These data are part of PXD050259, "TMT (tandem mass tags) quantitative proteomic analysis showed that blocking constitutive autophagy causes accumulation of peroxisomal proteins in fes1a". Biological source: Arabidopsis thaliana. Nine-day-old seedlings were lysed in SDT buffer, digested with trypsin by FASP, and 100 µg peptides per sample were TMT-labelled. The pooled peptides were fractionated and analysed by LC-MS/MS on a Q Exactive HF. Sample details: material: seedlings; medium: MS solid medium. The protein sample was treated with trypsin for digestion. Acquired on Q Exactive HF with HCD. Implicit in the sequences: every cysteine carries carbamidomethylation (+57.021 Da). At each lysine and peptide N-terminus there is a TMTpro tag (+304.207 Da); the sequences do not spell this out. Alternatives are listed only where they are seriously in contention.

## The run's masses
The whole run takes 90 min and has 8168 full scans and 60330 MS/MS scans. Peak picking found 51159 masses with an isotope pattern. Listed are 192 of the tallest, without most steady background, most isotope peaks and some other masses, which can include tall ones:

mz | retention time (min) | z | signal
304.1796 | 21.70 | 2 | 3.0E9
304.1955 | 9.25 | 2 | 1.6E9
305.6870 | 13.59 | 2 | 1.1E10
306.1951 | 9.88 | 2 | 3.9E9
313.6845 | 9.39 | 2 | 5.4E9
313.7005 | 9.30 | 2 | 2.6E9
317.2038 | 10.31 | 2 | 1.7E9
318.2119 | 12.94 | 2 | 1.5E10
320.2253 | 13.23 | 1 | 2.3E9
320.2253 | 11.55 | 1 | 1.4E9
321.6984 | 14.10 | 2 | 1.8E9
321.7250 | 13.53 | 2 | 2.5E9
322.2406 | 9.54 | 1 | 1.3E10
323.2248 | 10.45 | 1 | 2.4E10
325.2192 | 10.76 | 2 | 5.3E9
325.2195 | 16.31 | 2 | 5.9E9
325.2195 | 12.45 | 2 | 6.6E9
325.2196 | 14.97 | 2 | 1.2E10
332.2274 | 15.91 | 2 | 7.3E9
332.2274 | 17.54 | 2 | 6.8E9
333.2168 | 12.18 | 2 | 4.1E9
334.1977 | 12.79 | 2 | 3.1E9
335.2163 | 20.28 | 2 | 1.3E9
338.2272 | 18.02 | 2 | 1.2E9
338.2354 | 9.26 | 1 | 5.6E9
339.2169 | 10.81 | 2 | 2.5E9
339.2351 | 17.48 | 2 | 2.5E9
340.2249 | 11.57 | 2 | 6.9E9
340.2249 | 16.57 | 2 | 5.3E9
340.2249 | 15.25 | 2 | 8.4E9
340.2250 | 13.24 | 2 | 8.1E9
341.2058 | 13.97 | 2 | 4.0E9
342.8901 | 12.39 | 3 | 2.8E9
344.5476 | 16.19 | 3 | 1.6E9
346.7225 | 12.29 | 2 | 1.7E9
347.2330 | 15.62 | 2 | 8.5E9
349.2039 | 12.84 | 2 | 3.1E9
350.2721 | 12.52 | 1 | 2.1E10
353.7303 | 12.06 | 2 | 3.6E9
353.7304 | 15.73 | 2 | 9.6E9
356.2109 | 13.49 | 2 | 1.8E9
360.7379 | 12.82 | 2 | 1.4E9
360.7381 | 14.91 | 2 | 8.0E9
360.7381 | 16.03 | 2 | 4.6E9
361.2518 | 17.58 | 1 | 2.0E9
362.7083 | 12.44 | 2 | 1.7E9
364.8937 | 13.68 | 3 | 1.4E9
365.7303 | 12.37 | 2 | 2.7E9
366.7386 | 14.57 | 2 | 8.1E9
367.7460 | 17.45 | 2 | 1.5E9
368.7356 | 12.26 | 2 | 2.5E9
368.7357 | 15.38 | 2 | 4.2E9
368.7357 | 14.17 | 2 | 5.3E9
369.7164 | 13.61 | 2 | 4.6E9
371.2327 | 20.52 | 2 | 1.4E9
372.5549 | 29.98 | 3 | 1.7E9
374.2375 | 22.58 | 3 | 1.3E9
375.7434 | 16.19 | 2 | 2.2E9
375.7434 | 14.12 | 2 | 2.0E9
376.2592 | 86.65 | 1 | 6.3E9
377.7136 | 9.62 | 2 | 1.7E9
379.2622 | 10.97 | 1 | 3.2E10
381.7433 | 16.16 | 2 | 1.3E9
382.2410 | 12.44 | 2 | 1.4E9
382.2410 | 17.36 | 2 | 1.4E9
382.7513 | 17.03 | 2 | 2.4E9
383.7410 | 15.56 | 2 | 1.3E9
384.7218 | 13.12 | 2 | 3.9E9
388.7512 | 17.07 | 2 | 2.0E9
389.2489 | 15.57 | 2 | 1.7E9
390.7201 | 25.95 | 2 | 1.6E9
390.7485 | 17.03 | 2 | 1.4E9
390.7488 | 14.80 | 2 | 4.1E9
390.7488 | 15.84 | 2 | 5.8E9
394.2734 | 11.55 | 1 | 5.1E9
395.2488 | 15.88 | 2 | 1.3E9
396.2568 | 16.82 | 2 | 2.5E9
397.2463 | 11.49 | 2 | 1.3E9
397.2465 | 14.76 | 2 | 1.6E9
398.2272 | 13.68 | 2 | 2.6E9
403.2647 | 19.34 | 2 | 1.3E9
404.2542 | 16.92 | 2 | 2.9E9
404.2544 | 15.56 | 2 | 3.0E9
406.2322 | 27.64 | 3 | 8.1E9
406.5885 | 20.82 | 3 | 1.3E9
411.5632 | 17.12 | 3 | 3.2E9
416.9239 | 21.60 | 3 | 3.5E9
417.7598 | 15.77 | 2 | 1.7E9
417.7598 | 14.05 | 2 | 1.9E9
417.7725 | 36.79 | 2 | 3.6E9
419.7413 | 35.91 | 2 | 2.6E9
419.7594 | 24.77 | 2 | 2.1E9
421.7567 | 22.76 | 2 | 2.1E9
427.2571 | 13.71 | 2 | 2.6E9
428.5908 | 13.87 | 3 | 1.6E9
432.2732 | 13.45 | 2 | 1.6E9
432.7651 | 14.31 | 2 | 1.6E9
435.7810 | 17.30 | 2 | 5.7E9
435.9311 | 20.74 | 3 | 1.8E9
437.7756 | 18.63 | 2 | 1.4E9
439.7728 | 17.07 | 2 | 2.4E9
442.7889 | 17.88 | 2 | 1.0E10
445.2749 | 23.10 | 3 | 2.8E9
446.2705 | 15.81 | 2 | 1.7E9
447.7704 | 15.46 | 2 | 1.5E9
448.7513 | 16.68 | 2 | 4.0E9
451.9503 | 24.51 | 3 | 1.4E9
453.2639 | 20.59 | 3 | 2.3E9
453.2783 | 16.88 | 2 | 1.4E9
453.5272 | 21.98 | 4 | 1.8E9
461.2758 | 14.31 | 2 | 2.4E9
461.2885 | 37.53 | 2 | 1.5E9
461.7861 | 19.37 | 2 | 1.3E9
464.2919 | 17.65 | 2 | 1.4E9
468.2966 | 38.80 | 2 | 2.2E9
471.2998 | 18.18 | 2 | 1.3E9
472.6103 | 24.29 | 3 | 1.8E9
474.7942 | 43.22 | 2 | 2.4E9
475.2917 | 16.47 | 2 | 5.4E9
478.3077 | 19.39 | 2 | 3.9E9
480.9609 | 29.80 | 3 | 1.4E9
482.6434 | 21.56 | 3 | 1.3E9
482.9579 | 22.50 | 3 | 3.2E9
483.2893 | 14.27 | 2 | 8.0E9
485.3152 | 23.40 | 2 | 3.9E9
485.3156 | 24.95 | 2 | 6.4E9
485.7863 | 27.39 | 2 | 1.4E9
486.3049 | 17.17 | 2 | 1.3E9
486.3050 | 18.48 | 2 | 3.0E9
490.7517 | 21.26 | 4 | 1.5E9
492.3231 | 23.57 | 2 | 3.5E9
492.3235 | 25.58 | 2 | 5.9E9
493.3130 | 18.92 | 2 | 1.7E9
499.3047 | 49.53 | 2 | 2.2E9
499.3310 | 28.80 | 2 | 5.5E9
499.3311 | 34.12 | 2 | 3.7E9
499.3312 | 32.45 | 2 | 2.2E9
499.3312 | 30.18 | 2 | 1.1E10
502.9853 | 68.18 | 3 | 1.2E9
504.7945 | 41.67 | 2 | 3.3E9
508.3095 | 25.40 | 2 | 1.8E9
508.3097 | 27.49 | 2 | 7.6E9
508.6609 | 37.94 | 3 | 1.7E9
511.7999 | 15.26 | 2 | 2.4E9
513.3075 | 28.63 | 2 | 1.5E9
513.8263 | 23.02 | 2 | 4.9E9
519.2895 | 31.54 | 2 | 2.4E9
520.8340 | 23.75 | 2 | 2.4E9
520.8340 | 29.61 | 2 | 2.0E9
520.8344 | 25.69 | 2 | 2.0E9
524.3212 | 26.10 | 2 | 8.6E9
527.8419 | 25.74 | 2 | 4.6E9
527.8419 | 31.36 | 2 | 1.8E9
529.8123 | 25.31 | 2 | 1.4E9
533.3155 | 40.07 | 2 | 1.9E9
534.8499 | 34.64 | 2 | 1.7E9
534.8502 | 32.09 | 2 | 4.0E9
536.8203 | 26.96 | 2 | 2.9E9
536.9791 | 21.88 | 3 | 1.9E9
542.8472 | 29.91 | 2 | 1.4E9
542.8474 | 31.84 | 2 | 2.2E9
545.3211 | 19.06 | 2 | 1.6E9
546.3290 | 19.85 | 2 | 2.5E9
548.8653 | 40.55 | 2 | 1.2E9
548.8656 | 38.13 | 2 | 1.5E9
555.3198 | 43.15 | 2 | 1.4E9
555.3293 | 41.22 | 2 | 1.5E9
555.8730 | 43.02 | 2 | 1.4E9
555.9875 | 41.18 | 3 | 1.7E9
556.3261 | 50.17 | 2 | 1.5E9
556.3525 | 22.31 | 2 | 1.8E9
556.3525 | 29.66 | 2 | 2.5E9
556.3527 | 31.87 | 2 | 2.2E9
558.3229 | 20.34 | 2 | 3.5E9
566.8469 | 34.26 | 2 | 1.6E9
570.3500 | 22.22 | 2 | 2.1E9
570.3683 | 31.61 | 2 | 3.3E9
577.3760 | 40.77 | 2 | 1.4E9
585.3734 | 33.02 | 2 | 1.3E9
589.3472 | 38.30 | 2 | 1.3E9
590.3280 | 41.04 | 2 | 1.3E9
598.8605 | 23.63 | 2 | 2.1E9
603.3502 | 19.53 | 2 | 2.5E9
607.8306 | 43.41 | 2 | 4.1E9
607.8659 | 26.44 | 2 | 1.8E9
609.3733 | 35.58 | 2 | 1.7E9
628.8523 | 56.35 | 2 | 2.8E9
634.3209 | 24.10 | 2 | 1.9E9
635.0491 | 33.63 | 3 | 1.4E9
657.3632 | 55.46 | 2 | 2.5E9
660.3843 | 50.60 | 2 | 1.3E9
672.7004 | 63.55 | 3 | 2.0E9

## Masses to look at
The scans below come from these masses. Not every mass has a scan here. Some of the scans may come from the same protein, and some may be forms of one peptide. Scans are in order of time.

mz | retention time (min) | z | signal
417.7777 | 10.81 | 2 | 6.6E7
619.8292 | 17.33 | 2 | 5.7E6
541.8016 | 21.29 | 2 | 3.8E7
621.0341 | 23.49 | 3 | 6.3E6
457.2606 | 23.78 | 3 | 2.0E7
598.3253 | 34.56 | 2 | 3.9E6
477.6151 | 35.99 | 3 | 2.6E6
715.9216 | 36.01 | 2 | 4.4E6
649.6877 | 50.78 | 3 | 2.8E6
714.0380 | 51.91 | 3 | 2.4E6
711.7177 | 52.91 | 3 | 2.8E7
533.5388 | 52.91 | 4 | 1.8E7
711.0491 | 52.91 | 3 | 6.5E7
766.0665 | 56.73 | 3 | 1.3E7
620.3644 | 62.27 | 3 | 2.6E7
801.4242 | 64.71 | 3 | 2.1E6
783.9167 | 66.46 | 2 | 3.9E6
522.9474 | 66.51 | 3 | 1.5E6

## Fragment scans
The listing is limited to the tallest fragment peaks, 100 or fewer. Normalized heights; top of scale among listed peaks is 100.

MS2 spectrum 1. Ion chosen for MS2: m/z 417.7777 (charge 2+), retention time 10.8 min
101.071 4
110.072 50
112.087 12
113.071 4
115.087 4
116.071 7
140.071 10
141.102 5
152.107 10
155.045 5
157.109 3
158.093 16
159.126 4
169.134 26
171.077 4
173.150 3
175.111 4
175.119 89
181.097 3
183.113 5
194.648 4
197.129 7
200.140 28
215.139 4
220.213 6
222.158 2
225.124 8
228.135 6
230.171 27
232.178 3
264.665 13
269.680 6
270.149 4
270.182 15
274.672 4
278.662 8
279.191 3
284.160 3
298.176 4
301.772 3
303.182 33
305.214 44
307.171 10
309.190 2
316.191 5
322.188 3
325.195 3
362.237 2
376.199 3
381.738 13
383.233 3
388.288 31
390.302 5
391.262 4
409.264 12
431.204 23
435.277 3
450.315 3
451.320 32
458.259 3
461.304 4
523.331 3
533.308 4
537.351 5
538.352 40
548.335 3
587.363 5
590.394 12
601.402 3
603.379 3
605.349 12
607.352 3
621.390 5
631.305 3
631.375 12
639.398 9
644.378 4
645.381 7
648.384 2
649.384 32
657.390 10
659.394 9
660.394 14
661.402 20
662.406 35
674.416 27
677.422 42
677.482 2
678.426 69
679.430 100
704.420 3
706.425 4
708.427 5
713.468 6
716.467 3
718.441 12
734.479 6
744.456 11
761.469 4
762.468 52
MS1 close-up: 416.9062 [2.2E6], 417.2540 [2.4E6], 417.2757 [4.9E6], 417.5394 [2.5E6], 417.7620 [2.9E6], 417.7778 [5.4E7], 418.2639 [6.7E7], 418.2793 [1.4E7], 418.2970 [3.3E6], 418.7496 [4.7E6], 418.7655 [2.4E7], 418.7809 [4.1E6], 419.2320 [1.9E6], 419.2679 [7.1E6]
Matched peaks: nothing assigned
Putative peptide: unidentified

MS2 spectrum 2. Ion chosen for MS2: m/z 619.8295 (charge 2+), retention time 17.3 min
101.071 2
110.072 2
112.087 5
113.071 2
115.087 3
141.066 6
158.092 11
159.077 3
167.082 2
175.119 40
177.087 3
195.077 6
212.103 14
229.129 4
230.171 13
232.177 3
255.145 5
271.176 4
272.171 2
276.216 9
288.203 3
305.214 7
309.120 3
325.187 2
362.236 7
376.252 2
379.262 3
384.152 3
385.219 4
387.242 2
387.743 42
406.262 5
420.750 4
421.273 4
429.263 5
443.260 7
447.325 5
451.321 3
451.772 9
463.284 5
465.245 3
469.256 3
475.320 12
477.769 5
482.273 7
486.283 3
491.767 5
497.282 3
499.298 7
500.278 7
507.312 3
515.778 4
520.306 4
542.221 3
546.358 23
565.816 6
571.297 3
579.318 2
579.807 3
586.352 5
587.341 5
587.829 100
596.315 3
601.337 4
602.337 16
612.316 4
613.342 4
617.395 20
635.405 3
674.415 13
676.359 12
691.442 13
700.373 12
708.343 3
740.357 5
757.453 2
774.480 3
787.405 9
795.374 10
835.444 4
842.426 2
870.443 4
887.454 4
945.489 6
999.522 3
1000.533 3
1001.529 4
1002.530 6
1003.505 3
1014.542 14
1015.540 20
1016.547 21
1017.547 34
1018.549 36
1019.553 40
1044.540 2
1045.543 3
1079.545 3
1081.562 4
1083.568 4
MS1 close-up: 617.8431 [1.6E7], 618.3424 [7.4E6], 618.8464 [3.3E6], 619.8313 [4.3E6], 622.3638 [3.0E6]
Matched peaks: 175.12 [y1+]; 288.20 [y2+]; 499.30 [y4+]; 613.34 [y5+]; 700.37 [y6+]; 787.41 [y7+]; 740.36 [b4+]; 158.09 [y1-NH3+]; 271.18 [y2-NH3+]; 385.22 [y3-NH3+]; 482.27 [y4-NH3+]; 596.32 [y5-NH3+]; 676.36 [b4-CH4SO+]; 887.45 [b6-CH4SO+]; 1000.53 [b7-CH4SO+]; 587.83 [precursor-CH4SO++]; 112.09 [imm R-NH3]; 305.21 [whole tag]; 1001.53 [b7-CH4SO+ 13C]
Putative peptide: M[Oxidation]SSNPNLR
P(correct): 0.90
Other possibilities: none

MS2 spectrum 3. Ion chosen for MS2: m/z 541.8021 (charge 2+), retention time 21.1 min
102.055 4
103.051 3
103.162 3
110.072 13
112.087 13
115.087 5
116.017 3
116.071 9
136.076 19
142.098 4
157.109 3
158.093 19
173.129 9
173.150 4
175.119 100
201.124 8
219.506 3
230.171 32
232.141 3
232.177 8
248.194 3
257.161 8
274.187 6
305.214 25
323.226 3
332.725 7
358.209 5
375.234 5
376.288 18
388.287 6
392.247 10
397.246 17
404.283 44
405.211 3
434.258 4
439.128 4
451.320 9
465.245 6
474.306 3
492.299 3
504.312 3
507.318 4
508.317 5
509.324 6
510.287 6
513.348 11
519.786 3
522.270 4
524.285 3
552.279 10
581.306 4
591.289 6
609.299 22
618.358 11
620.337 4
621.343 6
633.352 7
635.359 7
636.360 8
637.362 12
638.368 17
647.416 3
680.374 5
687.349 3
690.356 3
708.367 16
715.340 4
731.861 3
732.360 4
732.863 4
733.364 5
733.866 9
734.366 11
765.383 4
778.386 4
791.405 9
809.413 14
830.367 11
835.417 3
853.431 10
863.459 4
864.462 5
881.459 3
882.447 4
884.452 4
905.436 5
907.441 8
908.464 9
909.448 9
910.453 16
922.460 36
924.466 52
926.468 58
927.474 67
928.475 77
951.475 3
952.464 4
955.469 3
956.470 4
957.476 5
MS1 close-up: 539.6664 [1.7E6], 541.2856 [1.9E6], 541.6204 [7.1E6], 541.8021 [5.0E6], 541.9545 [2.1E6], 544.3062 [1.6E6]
Matched peaks: 175.12 [y1+]; 274.19 [y2+]; 375.23 [y3+]; 474.31 [y4+]; 618.36 [y6+]; 465.25 [b1+]; 522.27 [b2+]; 609.30 [b3+]; 708.37 [b4+]; 809.41 [b5+]; 157.11 [y1-H2O+]; 158.09 [y1-NH3+]; 257.16 [y2-NH3+]; 358.21 [y3-NH3+]; 591.29 [b3-H2O+]; 690.36 [b4-H2O+]; 791.41 [b5-H2O+]; 581.31 [a3+]; 680.37 [a4+]; 112.09 [imm R-NH3]; 305.21 [whole tag]
Putative peptide: CGSVTVR
P(correct): 0.99
Other possibilities: none

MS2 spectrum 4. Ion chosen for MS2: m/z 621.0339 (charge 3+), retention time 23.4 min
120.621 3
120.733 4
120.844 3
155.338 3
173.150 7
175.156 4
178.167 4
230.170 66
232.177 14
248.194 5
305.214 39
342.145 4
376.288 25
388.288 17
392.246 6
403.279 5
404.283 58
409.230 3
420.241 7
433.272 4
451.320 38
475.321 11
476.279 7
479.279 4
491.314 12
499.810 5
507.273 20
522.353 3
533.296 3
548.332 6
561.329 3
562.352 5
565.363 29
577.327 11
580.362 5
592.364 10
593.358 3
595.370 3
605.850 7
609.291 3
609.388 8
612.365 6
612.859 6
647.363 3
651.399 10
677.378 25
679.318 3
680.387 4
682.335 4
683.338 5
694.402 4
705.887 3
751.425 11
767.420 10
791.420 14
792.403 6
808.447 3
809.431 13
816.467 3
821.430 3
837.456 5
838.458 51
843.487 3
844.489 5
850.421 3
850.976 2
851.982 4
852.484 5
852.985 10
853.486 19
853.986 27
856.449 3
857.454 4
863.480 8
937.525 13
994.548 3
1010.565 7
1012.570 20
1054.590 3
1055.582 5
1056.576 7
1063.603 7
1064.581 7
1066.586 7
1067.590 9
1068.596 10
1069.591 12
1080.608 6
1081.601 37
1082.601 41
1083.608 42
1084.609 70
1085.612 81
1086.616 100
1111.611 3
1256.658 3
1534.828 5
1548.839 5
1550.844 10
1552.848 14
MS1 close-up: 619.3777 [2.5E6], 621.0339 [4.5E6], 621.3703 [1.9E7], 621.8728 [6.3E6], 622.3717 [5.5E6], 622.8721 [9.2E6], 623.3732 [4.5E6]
Matched peaks: 451.32 [y1+]; 580.36 [y2+]; 651.40 [y3+]; 863.48 [y5+]; 392.25 [b1+]; 499.81 [b4++]; 548.33 [b5++]; 605.85 [b6++]; 705.89 [b8++]; 562.35 [y2-H2O+]; 305.21 [whole tag]
Putative peptide: SKSSPDAEK
P(correct): 0.90
Other possibilities: none

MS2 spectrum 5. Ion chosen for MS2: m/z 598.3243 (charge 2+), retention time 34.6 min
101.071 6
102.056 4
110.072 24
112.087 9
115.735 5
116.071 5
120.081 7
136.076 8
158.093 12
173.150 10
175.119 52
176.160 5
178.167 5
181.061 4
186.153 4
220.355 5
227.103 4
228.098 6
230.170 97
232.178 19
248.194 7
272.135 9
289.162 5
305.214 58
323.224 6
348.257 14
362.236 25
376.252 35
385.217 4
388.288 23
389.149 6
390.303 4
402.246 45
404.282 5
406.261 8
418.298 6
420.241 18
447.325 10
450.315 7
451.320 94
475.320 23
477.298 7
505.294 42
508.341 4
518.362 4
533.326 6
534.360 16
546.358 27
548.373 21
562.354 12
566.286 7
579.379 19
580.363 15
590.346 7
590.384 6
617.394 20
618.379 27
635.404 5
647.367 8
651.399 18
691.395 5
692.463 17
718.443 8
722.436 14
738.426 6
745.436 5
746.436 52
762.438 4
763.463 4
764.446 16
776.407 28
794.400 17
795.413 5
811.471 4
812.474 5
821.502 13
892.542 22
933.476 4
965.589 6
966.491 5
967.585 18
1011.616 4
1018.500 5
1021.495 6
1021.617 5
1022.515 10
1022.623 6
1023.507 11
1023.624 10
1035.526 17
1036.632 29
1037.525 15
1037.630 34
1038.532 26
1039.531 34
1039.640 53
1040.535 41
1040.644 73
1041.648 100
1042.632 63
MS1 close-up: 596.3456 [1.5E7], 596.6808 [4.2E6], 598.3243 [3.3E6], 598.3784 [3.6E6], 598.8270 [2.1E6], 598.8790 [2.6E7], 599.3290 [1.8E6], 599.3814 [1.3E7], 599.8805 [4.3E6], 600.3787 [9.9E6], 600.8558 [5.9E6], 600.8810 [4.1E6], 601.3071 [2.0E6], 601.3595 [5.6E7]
Matched peaks: 175.12 [y1+]; 289.16 [y2+]; 402.25 [y3+]; 406.26 [b1+]; 566.29 [b2+]; 794.40 [b4+]; 158.09 [y1-NH3+]; 272.14 [y2-NH3+]; 385.22 [y3-NH3+]; 112.09 [imm R-NH3]; 305.21 [whole tag]
Putative peptide: TCIDINR
P(correct): 0.90
Other possibilities: none

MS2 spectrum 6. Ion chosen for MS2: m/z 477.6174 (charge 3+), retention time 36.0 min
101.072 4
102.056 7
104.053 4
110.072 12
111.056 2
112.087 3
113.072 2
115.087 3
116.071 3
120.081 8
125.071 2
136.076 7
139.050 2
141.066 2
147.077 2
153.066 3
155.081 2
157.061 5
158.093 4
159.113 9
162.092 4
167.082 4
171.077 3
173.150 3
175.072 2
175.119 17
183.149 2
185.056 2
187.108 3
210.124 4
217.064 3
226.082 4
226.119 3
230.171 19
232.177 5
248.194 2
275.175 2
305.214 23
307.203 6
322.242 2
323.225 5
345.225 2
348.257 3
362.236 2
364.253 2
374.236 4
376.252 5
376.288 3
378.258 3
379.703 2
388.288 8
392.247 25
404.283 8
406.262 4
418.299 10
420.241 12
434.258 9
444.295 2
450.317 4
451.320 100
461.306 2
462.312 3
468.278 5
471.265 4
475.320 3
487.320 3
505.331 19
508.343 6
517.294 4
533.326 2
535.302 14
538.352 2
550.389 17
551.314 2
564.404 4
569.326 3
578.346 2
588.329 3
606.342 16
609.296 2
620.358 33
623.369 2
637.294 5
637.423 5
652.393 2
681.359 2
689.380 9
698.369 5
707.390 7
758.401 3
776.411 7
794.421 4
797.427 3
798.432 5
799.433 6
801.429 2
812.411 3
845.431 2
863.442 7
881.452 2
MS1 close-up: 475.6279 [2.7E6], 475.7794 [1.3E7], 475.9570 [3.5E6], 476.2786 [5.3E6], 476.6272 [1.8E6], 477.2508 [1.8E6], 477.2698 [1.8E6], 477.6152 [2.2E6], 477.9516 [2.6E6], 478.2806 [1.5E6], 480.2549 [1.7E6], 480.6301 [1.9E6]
Matched peaks: 451.32 [y1+]; 550.39 [y2+]; 637.42 [y3+]; 392.25 [b1+]; 505.33 [b2+]; 620.36 [b3+]; 707.39 [b4+]; 794.42 [b5+]; 881.45 [b6+]; 487.32 [b2-H2O+]; 689.38 [b4-H2O+]; 776.41 [b5-H2O+]; 863.44 [b6-H2O+]; 364.25 [a1+]; 305.21 [whole tag]
Putative peptide: SIDSSSVK
P(correct): 0.99
Other possibilities: none

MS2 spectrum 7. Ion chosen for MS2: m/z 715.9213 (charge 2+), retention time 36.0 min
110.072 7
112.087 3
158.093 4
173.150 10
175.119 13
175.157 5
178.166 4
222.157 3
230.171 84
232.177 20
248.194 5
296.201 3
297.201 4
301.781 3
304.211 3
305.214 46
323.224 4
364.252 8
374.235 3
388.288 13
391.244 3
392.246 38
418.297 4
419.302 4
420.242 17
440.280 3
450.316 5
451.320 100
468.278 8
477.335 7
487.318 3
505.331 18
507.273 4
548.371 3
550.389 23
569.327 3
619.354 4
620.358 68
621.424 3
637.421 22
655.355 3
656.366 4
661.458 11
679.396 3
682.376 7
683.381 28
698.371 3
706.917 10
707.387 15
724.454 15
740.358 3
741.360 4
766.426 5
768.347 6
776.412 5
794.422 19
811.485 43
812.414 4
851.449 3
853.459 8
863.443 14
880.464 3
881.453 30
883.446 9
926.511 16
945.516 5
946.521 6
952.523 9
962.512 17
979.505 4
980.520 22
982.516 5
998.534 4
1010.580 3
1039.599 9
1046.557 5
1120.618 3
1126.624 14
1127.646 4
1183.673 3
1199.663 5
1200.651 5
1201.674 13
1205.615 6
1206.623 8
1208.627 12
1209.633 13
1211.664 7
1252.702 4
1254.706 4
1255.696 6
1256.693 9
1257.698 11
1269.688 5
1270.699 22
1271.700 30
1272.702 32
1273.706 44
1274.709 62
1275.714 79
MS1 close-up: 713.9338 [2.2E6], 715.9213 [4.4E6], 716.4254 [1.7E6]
Same neutral mass as scan 6, at another charge and at about the same time. Recurring here: that scan's b2+, b3+, b4+, b5+, b6+, y1+, y2+ and y3+.
Matched peaks: 451.32 [y1+]; 550.39 [y2+]; 637.42 [y3+]; 724.45 [y4+]; 811.49 [y5+]; 926.51 [y6+]; 1039.60 [y7+]; 392.25 [b1+]; 505.33 [b2+]; 620.36 [b3+]; 707.39 [b4+]; 794.42 [b5+]; 881.45 [b6+]; 980.52 [b7+]; 487.32 [b2-H2O+]; 776.41 [b5-H2O+]; 863.44 [b6-H2O+]; 962.51 [b7-H2O+]; 364.25 [a1+]; 477.34 [a2+]; 679.40 [a4+]; 766.43 [a5+]; 853.46 [a6+]; 952.52 [a7+]; 706.92 [precursor-H2O++]; 305.21 [whole tag]
Putative peptide: SIDSSSVK
P(correct): 0.99
Other possibilities: none
Probable co-eluting peptide: YTENAVK, charge 2, m/z 716.92; its peaks: 569.33 [b2+]; 621.42 [y3+]; 698.37 [b3+]; 812.41 [b4+]; 883.45 [b5+]; 982.52 [b6+]

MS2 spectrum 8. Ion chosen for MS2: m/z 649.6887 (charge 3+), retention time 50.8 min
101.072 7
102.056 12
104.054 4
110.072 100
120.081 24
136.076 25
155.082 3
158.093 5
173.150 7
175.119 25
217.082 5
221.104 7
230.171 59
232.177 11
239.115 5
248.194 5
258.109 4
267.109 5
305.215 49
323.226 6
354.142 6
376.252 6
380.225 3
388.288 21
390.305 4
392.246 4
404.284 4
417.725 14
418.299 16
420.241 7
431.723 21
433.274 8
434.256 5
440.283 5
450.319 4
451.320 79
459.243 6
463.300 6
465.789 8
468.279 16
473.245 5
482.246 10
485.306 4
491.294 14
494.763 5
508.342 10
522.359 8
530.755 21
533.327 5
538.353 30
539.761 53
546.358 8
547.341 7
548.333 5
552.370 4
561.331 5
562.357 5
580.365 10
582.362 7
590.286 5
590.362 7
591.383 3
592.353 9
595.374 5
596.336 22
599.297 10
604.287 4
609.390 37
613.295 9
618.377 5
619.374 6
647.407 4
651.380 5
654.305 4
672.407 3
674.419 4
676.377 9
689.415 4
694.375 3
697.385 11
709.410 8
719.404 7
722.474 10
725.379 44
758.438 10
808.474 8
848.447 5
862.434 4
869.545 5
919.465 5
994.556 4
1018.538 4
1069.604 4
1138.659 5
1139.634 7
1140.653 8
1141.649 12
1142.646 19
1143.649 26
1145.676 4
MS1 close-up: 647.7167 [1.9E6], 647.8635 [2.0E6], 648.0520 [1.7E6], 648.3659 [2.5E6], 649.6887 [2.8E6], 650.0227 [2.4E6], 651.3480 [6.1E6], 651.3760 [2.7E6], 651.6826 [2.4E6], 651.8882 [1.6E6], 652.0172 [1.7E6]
Matched peaks: 451.32 [y1+]; 538.35 [y2+]; 609.39 [y3+]; 722.47 [y4+]; 869.55 [y5+]; 468.28 [b1+]; 596.34 [b2+]; 725.38 [b3+]; 862.43 [b4+]; 431.72 [b4++]; 482.25 [b5++]; 539.76 [b6++]; 613.30 [b7++]; 591.38 [y3-H2O+]; 473.25 [b5-H2O++]; 530.76 [b6-H2O++]; 604.29 [b7-H2O++]; 440.28 [a1+]; 697.39 [a3+]; 217.08 [TD internal]; 221.10 [HT-H2O internal]; 239.12 [HT internal]; 258.11 [QE internal]; 267.11 [EH internal]; 354.14 [HTD internal]; 101.07 [imm Q]; 102.06 [imm E]; 110.07 [imm H]; 120.08 [imm F]; 136.08 [imm Y]; 305.22 [whole tag]
Putative peptide: YQEHTDFLASK
P(correct): 0.99
Other possibilities: none

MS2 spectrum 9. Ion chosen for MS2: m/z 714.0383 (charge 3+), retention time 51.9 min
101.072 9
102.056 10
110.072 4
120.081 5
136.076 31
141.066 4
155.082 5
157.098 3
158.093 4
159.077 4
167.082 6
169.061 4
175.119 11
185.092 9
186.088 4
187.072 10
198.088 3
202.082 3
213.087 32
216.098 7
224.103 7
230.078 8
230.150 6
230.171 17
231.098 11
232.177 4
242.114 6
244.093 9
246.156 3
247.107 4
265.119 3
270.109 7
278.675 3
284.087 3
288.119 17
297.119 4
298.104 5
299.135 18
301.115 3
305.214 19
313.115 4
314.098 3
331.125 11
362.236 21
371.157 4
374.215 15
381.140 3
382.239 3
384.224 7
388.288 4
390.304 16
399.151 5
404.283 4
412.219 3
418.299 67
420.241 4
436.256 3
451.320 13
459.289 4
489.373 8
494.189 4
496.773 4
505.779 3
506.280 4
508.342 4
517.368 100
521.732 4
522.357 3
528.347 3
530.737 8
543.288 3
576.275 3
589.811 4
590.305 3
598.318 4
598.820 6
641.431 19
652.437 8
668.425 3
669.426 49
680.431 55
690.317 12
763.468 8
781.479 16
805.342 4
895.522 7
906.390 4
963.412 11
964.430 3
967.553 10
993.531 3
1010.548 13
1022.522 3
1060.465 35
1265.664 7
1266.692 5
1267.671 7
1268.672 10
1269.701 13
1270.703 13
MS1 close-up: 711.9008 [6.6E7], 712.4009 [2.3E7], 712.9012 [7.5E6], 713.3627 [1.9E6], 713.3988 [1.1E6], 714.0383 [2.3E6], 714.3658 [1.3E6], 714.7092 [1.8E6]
Matched peaks: 175.12 [y1+]; 246.16 [y2+]; 374.22 [y3+]; 576.28 [y5+]; 690.32 [y6+]; 805.34 [y7+]; 906.39 [y8+]; 963.41 [y9+]; 1060.47 [y10+]; 530.74 [y10++]; 362.24 [b1+]; 459.29 [b2+]; 669.43 [b4+]; 967.55 [b8+]; 158.09 [y1-NH3+]; 521.73 [y10-H2O++]; 528.35 [a3+]; 641.43 [a4+]; 101.07 [imm Q]; 305.21 [whole tag]
Putative peptide: GPPLPSGGLPGTDNSDQAR
P(correct): 0.99
Other possibilities: none

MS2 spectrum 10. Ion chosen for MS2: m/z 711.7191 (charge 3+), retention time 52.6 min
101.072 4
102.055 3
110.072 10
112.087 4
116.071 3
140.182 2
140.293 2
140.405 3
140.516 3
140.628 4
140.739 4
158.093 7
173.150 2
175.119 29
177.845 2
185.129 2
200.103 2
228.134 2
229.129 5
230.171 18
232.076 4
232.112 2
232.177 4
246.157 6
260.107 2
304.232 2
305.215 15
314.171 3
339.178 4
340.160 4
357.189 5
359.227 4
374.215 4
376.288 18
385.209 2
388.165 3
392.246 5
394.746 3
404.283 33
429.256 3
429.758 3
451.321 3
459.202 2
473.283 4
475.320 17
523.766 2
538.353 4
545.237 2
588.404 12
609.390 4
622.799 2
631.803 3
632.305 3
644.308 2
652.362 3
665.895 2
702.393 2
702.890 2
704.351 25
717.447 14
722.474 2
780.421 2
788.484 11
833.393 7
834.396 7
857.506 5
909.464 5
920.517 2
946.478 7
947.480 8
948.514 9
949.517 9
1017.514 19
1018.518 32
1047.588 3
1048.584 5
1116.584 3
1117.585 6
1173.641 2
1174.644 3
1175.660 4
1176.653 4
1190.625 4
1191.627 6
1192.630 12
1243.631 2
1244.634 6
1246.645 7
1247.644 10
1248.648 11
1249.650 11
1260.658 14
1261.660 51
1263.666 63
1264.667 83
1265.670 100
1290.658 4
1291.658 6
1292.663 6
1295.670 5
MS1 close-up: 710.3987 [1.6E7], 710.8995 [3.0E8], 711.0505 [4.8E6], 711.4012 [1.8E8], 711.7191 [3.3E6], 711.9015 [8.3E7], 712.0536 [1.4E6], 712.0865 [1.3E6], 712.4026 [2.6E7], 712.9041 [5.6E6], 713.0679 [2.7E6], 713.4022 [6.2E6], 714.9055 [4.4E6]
Matched peaks: 451.32 [y1+]; 538.35 [y2+]; 609.39 [y3+]; 722.47 [y4+]; 392.25 [b1+]; 652.36 [b3+]; 780.42 [b4+]; 909.46 [b5+]; 523.77 [b6++]; 631.80 [b8++]; 622.80 [b8-H2O++]; 101.07 [imm Q]; 102.06 [imm E]; 110.07 [imm H]; 305.22 [whole tag]; 632.31 [b8++ 13C]
Putative peptide: SPYQEHTDFLASK at M+2
P(correct): 0.90
Other possibilities: none

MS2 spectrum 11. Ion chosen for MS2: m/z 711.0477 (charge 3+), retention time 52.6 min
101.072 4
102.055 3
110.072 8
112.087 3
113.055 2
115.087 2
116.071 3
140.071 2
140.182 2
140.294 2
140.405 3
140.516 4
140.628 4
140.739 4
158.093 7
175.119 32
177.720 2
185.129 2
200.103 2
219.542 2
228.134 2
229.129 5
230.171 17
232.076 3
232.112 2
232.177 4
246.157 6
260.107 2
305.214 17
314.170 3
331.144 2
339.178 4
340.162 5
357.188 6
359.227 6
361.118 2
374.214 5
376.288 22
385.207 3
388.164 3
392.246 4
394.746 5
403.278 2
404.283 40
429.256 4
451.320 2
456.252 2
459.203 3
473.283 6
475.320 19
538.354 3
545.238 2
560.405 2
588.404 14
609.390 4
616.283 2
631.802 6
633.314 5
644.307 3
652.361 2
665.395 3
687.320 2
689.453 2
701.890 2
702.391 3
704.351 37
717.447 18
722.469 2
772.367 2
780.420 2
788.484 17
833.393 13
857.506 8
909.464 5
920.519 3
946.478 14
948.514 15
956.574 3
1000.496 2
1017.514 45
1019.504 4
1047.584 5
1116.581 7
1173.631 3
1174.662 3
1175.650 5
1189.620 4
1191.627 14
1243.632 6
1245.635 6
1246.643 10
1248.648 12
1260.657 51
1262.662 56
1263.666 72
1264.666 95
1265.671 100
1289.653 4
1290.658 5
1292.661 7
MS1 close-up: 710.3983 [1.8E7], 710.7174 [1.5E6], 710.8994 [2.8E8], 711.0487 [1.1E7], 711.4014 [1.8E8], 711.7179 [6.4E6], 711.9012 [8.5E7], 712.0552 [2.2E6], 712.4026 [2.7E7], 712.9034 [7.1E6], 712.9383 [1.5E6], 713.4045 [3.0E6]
Compared with scan 8, this peptide measures about 184.08 Da heavier. The peaks in common include scan 8's y1+, y2+, y3+ and y4+. Shifted by that mass, divided by the ion's charge: scan 8's b1+ to 652.36 (b3+ here), b2+ to 780.42 (b4+ here), b3+ to 909.46 (b5+ here), b6++ to 631.80 (b8++ here).
Matched peaks: 451.32 [y1+]; 538.35 [y2+]; 609.39 [y3+]; 722.47 [y4+]; 392.25 [b1+]; 652.36 [b3+]; 780.42 [b4+]; 909.46 [b5+]; 631.80 [b8++]; 101.07 [imm Q]; 102.06 [imm E]; 110.07 [imm H]; 305.21 [whole tag]
Putative peptide: SPYQEHTDFLASK
P(correct): 0.90
Other possibilities: none
Probable co-eluting peptide: VALEACVQAR, charge 2, m/z 710.90; its peaks: 175.12 [y1+]; 246.16 [y2+]; 374.21 [y3+]; 473.28 [y4+]; 475.32 [b2+]; 588.40 [b3+]; 633.31 [y5+]; 704.35 [y6+]; 717.45 [b4+]; 788.48 [b5+]; 833.39 [y7+]; 946.48 [y8+]; 948.51 [b6+]; 1017.51 [y9+]; 1047.58 [b7+]

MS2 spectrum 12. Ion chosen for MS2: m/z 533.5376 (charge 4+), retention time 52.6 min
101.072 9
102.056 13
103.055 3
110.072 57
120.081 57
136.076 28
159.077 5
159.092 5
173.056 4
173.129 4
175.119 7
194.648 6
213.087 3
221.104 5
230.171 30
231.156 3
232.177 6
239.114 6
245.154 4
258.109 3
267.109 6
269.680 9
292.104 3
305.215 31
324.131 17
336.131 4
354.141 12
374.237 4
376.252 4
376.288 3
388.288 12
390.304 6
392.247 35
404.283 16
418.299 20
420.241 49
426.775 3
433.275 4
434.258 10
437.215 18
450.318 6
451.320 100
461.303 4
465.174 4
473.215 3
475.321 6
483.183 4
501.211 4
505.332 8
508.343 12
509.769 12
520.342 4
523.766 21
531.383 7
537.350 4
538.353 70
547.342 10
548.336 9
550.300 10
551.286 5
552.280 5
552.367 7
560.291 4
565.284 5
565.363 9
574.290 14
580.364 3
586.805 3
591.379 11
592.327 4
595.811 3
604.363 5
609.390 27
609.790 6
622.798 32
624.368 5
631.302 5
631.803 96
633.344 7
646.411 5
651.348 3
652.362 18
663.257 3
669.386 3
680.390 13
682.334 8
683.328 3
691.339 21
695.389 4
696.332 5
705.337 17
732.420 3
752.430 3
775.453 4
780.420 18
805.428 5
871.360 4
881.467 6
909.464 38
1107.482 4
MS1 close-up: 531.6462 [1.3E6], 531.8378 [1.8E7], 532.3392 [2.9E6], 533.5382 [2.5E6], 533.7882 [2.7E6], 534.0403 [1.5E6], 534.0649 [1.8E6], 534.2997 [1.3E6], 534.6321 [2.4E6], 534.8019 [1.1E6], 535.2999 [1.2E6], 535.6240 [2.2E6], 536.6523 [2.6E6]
The same neutral mass as scan 11, at another charge and at about the same time. The peaks in common include that scan's b1+, b3+, b4+, b5+, b8++, y1+, y2+ and y3+.
Matched peaks: 451.32 [y1+]; 538.35 [y2+]; 269.68 [y2++]; 609.39 [y3+]; 392.25 [b1+]; 652.36 [b3+]; 780.42 [b4+]; 909.46 [b5+]; 523.77 [b6++]; 574.29 [b7++]; 631.80 [b8++]; 705.34 [b9++]; 520.34 [y2-H2O+]; 591.38 [y3-H2O+]; 565.28 [b7-H2O++]; 622.80 [b8-H2O++]; 696.33 [b9-H2O++]; 461.30 [a2+]; 624.37 [a3+]; 752.43 [a4+]; 881.47 [a5+]; 159.08 [AS internal]; 221.10 [HT-H2O internal]; 239.11 [HT internal]; 258.11 [QE internal]; 267.11 [EH internal]; 336.13 [HTD-H2O internal]; 354.14 [HTD internal]; 483.18 [EHTD internal]; 501.21 [HTDF internal]; 101.07 [imm Q]; 102.06 [imm E]; 110.07 [imm H]; 120.08 [imm F]; 136.08 [imm Y]; 305.22 [whole tag]
Putative peptide: SPYQEHTDFLASK
P(correct): 0.99
Other possibilities: none

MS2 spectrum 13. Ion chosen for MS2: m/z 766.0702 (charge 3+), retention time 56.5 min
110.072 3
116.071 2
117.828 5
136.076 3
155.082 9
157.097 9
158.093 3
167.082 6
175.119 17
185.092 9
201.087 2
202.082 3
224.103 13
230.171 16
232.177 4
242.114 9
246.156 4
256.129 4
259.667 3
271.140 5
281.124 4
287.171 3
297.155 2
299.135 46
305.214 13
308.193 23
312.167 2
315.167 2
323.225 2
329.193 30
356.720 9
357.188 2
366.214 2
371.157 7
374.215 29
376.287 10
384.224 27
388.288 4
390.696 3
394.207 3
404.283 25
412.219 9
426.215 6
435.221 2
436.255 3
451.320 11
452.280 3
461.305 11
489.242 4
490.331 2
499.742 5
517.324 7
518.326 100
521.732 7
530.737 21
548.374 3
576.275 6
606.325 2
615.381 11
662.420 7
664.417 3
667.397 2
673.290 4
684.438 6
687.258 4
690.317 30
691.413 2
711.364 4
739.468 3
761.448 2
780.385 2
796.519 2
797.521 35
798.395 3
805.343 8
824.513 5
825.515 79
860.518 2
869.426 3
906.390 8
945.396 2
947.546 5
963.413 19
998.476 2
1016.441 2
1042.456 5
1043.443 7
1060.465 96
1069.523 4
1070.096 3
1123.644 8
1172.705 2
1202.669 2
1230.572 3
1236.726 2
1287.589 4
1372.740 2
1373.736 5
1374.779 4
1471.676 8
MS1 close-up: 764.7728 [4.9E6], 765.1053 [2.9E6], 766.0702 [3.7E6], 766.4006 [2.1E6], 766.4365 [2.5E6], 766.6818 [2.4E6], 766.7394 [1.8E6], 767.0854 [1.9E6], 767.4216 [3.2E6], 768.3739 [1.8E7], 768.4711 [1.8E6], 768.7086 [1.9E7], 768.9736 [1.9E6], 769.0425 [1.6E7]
Against scan 9, this peptide measures about 156.10 Da heavier. Recurring here: scan 9's y3+, y5+, y6+, y7+, y8+, y9+, y10+ and y10++. Moved by the same mass: scan 9's b1+ to 518.33 (b3+ here), b2+ to 615.38 (b4+ here), b4+ to 825.52 (b6+ here), b8+ to 1123.64 (b10+ here).
Matched peaks: 175.12 [y1+]; 246.16 [y2+]; 374.22 [y3+]; 489.24 [y4+]; 576.28 [y5+]; 690.32 [y6+]; 805.34 [y7+]; 906.39 [y8+]; 963.41 [y9+]; 1060.47 [y10+]; 530.74 [y10++]; 1230.57 [y12+]; 1287.59 [y13+]; 1471.68 [y15+]; 404.28 [b1+]; 461.31 [b2+]; 518.33 [b3+]; 615.38 [b4+]; 825.52 [b6+]; 1123.64 [b10+]; 1236.73 [b11+]; 158.09 [y1-NH3+]; 357.19 [y3-NH3+]; 673.29 [y6-NH3+]; 945.40 [y9-H2O+]; 1042.46 [y10-H2O+]; 1043.44 [y10-NH3+]; 521.73 [y10-H2O++]; 376.29 [a1+]; 490.33 [a3+]; 797.52 [a6+]; 155.08 [GP internal]; 157.10 [PS-CO internal]; 167.08 [PS-H2O internal]; 185.09 [PS internal]; 202.08 [NS internal]; 224.10 [PSG-H2O internal]; 242.11 [PSG internal]; 256.13 [PGT internal]; 299.14 [PSGG internal]; 315.17 [SGGL internal]; 371.16 [PGTD internal]; 412.22 [PSGGL internal]; 305.21 [whole tag]
Putative peptide: VGGPPLPSGGLPGTDNSDQAR
P(correct): 0.99
Other possibilities: none

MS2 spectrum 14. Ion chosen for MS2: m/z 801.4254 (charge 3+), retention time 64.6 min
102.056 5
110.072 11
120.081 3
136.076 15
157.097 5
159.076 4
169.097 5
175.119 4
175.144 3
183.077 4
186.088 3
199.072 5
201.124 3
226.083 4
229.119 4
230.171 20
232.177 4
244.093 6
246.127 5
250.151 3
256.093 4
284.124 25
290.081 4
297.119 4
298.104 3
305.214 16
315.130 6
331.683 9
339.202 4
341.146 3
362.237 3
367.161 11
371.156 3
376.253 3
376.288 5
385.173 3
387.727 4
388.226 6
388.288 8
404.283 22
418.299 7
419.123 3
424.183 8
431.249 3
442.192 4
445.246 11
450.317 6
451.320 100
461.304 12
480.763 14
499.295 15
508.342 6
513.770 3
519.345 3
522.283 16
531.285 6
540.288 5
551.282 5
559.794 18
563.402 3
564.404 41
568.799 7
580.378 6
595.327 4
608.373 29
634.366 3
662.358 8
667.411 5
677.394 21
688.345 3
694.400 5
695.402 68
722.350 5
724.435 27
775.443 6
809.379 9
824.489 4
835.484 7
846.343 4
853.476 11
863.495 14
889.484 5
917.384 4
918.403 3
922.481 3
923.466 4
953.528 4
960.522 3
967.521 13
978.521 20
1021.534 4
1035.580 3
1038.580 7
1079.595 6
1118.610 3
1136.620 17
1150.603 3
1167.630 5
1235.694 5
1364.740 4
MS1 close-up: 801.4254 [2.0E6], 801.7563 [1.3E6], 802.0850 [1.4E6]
Matched peaks: 451.32 [y1+]; 564.40 [y2+]; 724.44 [y3+]; 853.48 [y4+]; 967.52 [y5+]; 404.28 [b1+]; 461.30 [b2+]; 608.37 [b3+]; 695.40 [b4+]; 863.50 [b6+]; 978.52 [b7+]; 1021.53 [y6-NH3+]; 677.39 [b4-H2O+]; 376.29 [a1+]; 580.38 [a3+]; 667.41 [a4+]; 157.10 [GV internal]; 159.08 [TG internal]; 169.10 [PA internal]; 186.09 [AN internal]; 201.12 [VE-CO internal]; 226.08 [NE-H2O internal]; 229.12 [VE internal]; 244.09 [NE internal]; 284.12 [PAD internal]; 290.08 [EC internal]; 297.12 [EAN-H2O internal]; 315.13 [EAN internal]; 371.16 [SPAD internal]; 385.17 [PADT internal]; 442.19 [PADTG internal]; 102.06 [imm E]; 120.08 [imm F]; 305.21 [whole tag]
Putative peptide: VGFSPADTGVEANECIK
P(correct): 0.99
Other possibilities: none

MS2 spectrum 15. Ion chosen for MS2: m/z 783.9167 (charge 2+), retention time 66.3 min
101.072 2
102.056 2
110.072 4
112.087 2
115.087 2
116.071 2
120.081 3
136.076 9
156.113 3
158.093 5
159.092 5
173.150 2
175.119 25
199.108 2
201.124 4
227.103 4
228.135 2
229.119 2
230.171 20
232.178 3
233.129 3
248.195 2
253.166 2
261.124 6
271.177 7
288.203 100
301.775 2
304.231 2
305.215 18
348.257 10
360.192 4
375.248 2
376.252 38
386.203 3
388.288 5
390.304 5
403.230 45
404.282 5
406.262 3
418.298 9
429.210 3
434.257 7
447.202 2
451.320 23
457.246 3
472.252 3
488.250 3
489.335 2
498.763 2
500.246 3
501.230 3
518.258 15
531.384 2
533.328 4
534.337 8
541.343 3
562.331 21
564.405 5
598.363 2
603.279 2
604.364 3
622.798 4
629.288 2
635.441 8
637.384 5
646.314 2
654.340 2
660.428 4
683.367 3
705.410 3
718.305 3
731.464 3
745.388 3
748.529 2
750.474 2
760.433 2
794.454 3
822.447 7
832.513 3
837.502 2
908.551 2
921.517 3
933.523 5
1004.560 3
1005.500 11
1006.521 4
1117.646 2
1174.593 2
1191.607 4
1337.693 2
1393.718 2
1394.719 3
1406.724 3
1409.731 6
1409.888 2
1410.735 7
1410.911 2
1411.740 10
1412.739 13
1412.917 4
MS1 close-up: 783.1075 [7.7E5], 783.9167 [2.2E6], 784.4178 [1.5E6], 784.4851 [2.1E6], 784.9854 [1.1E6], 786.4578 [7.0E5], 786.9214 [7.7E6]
Matched peaks: 175.12 [y1+]; 288.20 [y2+]; 403.23 [y3+]; 518.26 [y4+]; 646.31 [y5+]; 745.39 [y6+]; 1005.50 [y8+]; 376.25 [b1+]; 562.33 [b2+]; 822.45 [b4+]; 921.52 [b5+]; 158.09 [y1-NH3+]; 271.18 [y2-NH3+]; 386.20 [y3-NH3+]; 500.25 [y4-H2O+]; 501.23 [y4-NH3+]; 629.29 [y5-NH3+]; 348.26 [a1+]; 534.34 [a2+]; 794.45 [a4+]; 201.12 [DL-CO internal]; 228.14 [VQ internal]; 229.12 [DL internal]; 233.13 [PY-CO internal]; 261.12 [PY internal]; 360.19 [PYV internal]; 447.20 [WPY internal]; 488.25 [PYVQ internal]; 603.28 [PYVQN[Deamidated] internal]; 718.31 [PYVQN[Deamidated]D internal]; 101.07 [imm Q]; 112.09 [imm R-NH3]; 136.08 [imm Y]; 159.09 [imm W]; 305.22 [whole tag]
Putative peptide: AWPYVQN[Deamidated]DLR
P(correct): 0.99
Other possibilities: none

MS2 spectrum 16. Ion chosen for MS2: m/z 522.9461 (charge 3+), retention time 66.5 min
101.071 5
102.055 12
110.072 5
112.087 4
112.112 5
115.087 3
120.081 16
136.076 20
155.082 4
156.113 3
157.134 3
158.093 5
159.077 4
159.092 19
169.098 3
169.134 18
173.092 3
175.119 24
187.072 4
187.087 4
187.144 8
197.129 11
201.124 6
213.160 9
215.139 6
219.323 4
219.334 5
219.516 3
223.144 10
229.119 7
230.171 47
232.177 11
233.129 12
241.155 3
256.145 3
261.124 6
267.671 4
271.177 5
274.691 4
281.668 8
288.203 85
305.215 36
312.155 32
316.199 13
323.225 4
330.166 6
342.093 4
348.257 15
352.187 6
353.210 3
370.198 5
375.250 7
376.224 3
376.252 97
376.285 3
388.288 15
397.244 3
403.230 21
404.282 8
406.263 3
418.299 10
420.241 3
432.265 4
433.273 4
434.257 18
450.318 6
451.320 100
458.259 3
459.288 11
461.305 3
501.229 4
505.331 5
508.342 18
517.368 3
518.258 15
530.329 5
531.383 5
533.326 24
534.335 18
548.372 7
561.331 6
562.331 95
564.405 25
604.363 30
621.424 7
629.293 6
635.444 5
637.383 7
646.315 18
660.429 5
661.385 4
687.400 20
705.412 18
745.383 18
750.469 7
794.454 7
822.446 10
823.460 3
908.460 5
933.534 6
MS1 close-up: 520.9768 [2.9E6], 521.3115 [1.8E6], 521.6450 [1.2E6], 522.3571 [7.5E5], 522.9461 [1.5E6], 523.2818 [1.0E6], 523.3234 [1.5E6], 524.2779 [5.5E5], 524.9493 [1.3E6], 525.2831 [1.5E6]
Same neutral mass as scan 15, in a different charge state and at about the same time. Shared peaks include that scan's b2+, b4+, y1+, y2+, y3+, y4+, y5+ and y6+.
Matched peaks: 175.12 [y1+]; 288.20 [y2+]; 403.23 [y3+]; 518.26 [y4+]; 646.32 [y5+]; 745.38 [y6+]; 376.25 [b1+]; 562.33 [b2+]; 822.45 [b4+]; 158.09 [y1-NH3+]; 271.18 [y2-NH3+]; 501.23 [y4-NH3+]; 629.29 [y5-NH3+]; 348.26 [a1+]; 534.34 [a2+]; 794.45 [a4+]; 101.07 [imm Q]; 112.09 [imm R-NH3]; 136.08 [imm Y]; 159.09 [imm W]; 305.22 [whole tag]
Putative peptide: AWPYVQN[Deamidated]DLR
P(correct): 0.99
Other possibilities: none

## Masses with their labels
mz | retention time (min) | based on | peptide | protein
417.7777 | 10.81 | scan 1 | unknown | -
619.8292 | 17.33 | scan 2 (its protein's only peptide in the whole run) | M[Oxidation]SSNPNLR | ABC1K1 (rests on one peptide)
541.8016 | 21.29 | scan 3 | CGSVTVR | RPS2C (or a close relative)
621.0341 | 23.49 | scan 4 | SKSSPDAEK | PSBQ2
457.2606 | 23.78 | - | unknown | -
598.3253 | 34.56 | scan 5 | TCIDINR | HAG2
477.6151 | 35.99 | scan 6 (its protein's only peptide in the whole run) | SIDSSSVK | PLDGAMMA1 (or a close relative) (rests on one peptide)
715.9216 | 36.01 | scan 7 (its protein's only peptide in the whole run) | SIDSSSVK | PLDGAMMA1 (or a close relative) (rests on one peptide)
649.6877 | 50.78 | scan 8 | YQEHTDFLASK | RPS2C
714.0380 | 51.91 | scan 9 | GPPLPSGGLPGTDNSDQAR | PSBQ2
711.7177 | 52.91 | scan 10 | SPYQEHTDFLASK at M+2 | RPS2C
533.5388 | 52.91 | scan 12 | SPYQEHTDFLASK | RPS2C
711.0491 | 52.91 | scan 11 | SPYQEHTDFLASK | RPS2C
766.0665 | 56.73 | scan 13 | VGGPPLPSGGLPGTDNSDQAR | PSBQ2
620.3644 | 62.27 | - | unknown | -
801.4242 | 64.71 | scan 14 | VGFSPADTGVEANECIK | HAG2
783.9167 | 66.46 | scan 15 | AWPYVQN[Deamidated]DLR | PSBQ2 (or a close relative)
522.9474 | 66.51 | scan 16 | AWPYVQN[Deamidated]DLR | PSBQ2 (or a close relative)

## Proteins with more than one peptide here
- Scans 3, 8, 10, 11 and 12: 3 peptides of Small ribosomal subunit protein uS5x (RPS2C, P49688). These scans cover residues 182-188 and 258-270 of its 285 residues. 1 of the peptides could also come from a close relative.
- Scans 4, 9, 13, 15 and 16: 4 peptides of Oxygen-evolving enhancer protein 3-2, chloroplastic (PSBQ2, Q41932). These scans cover residues 89-109, 151-160 and 205-213 of its 230 residues. 1 of the peptides could also come from a close relative.
- Scans 5 and 14: 2 peptides of Histone acetyltransferase type B catalytic subunit (HAG2, Q9FJT8). These scans cover residues 21-37 and 294-300 of its 467 residues.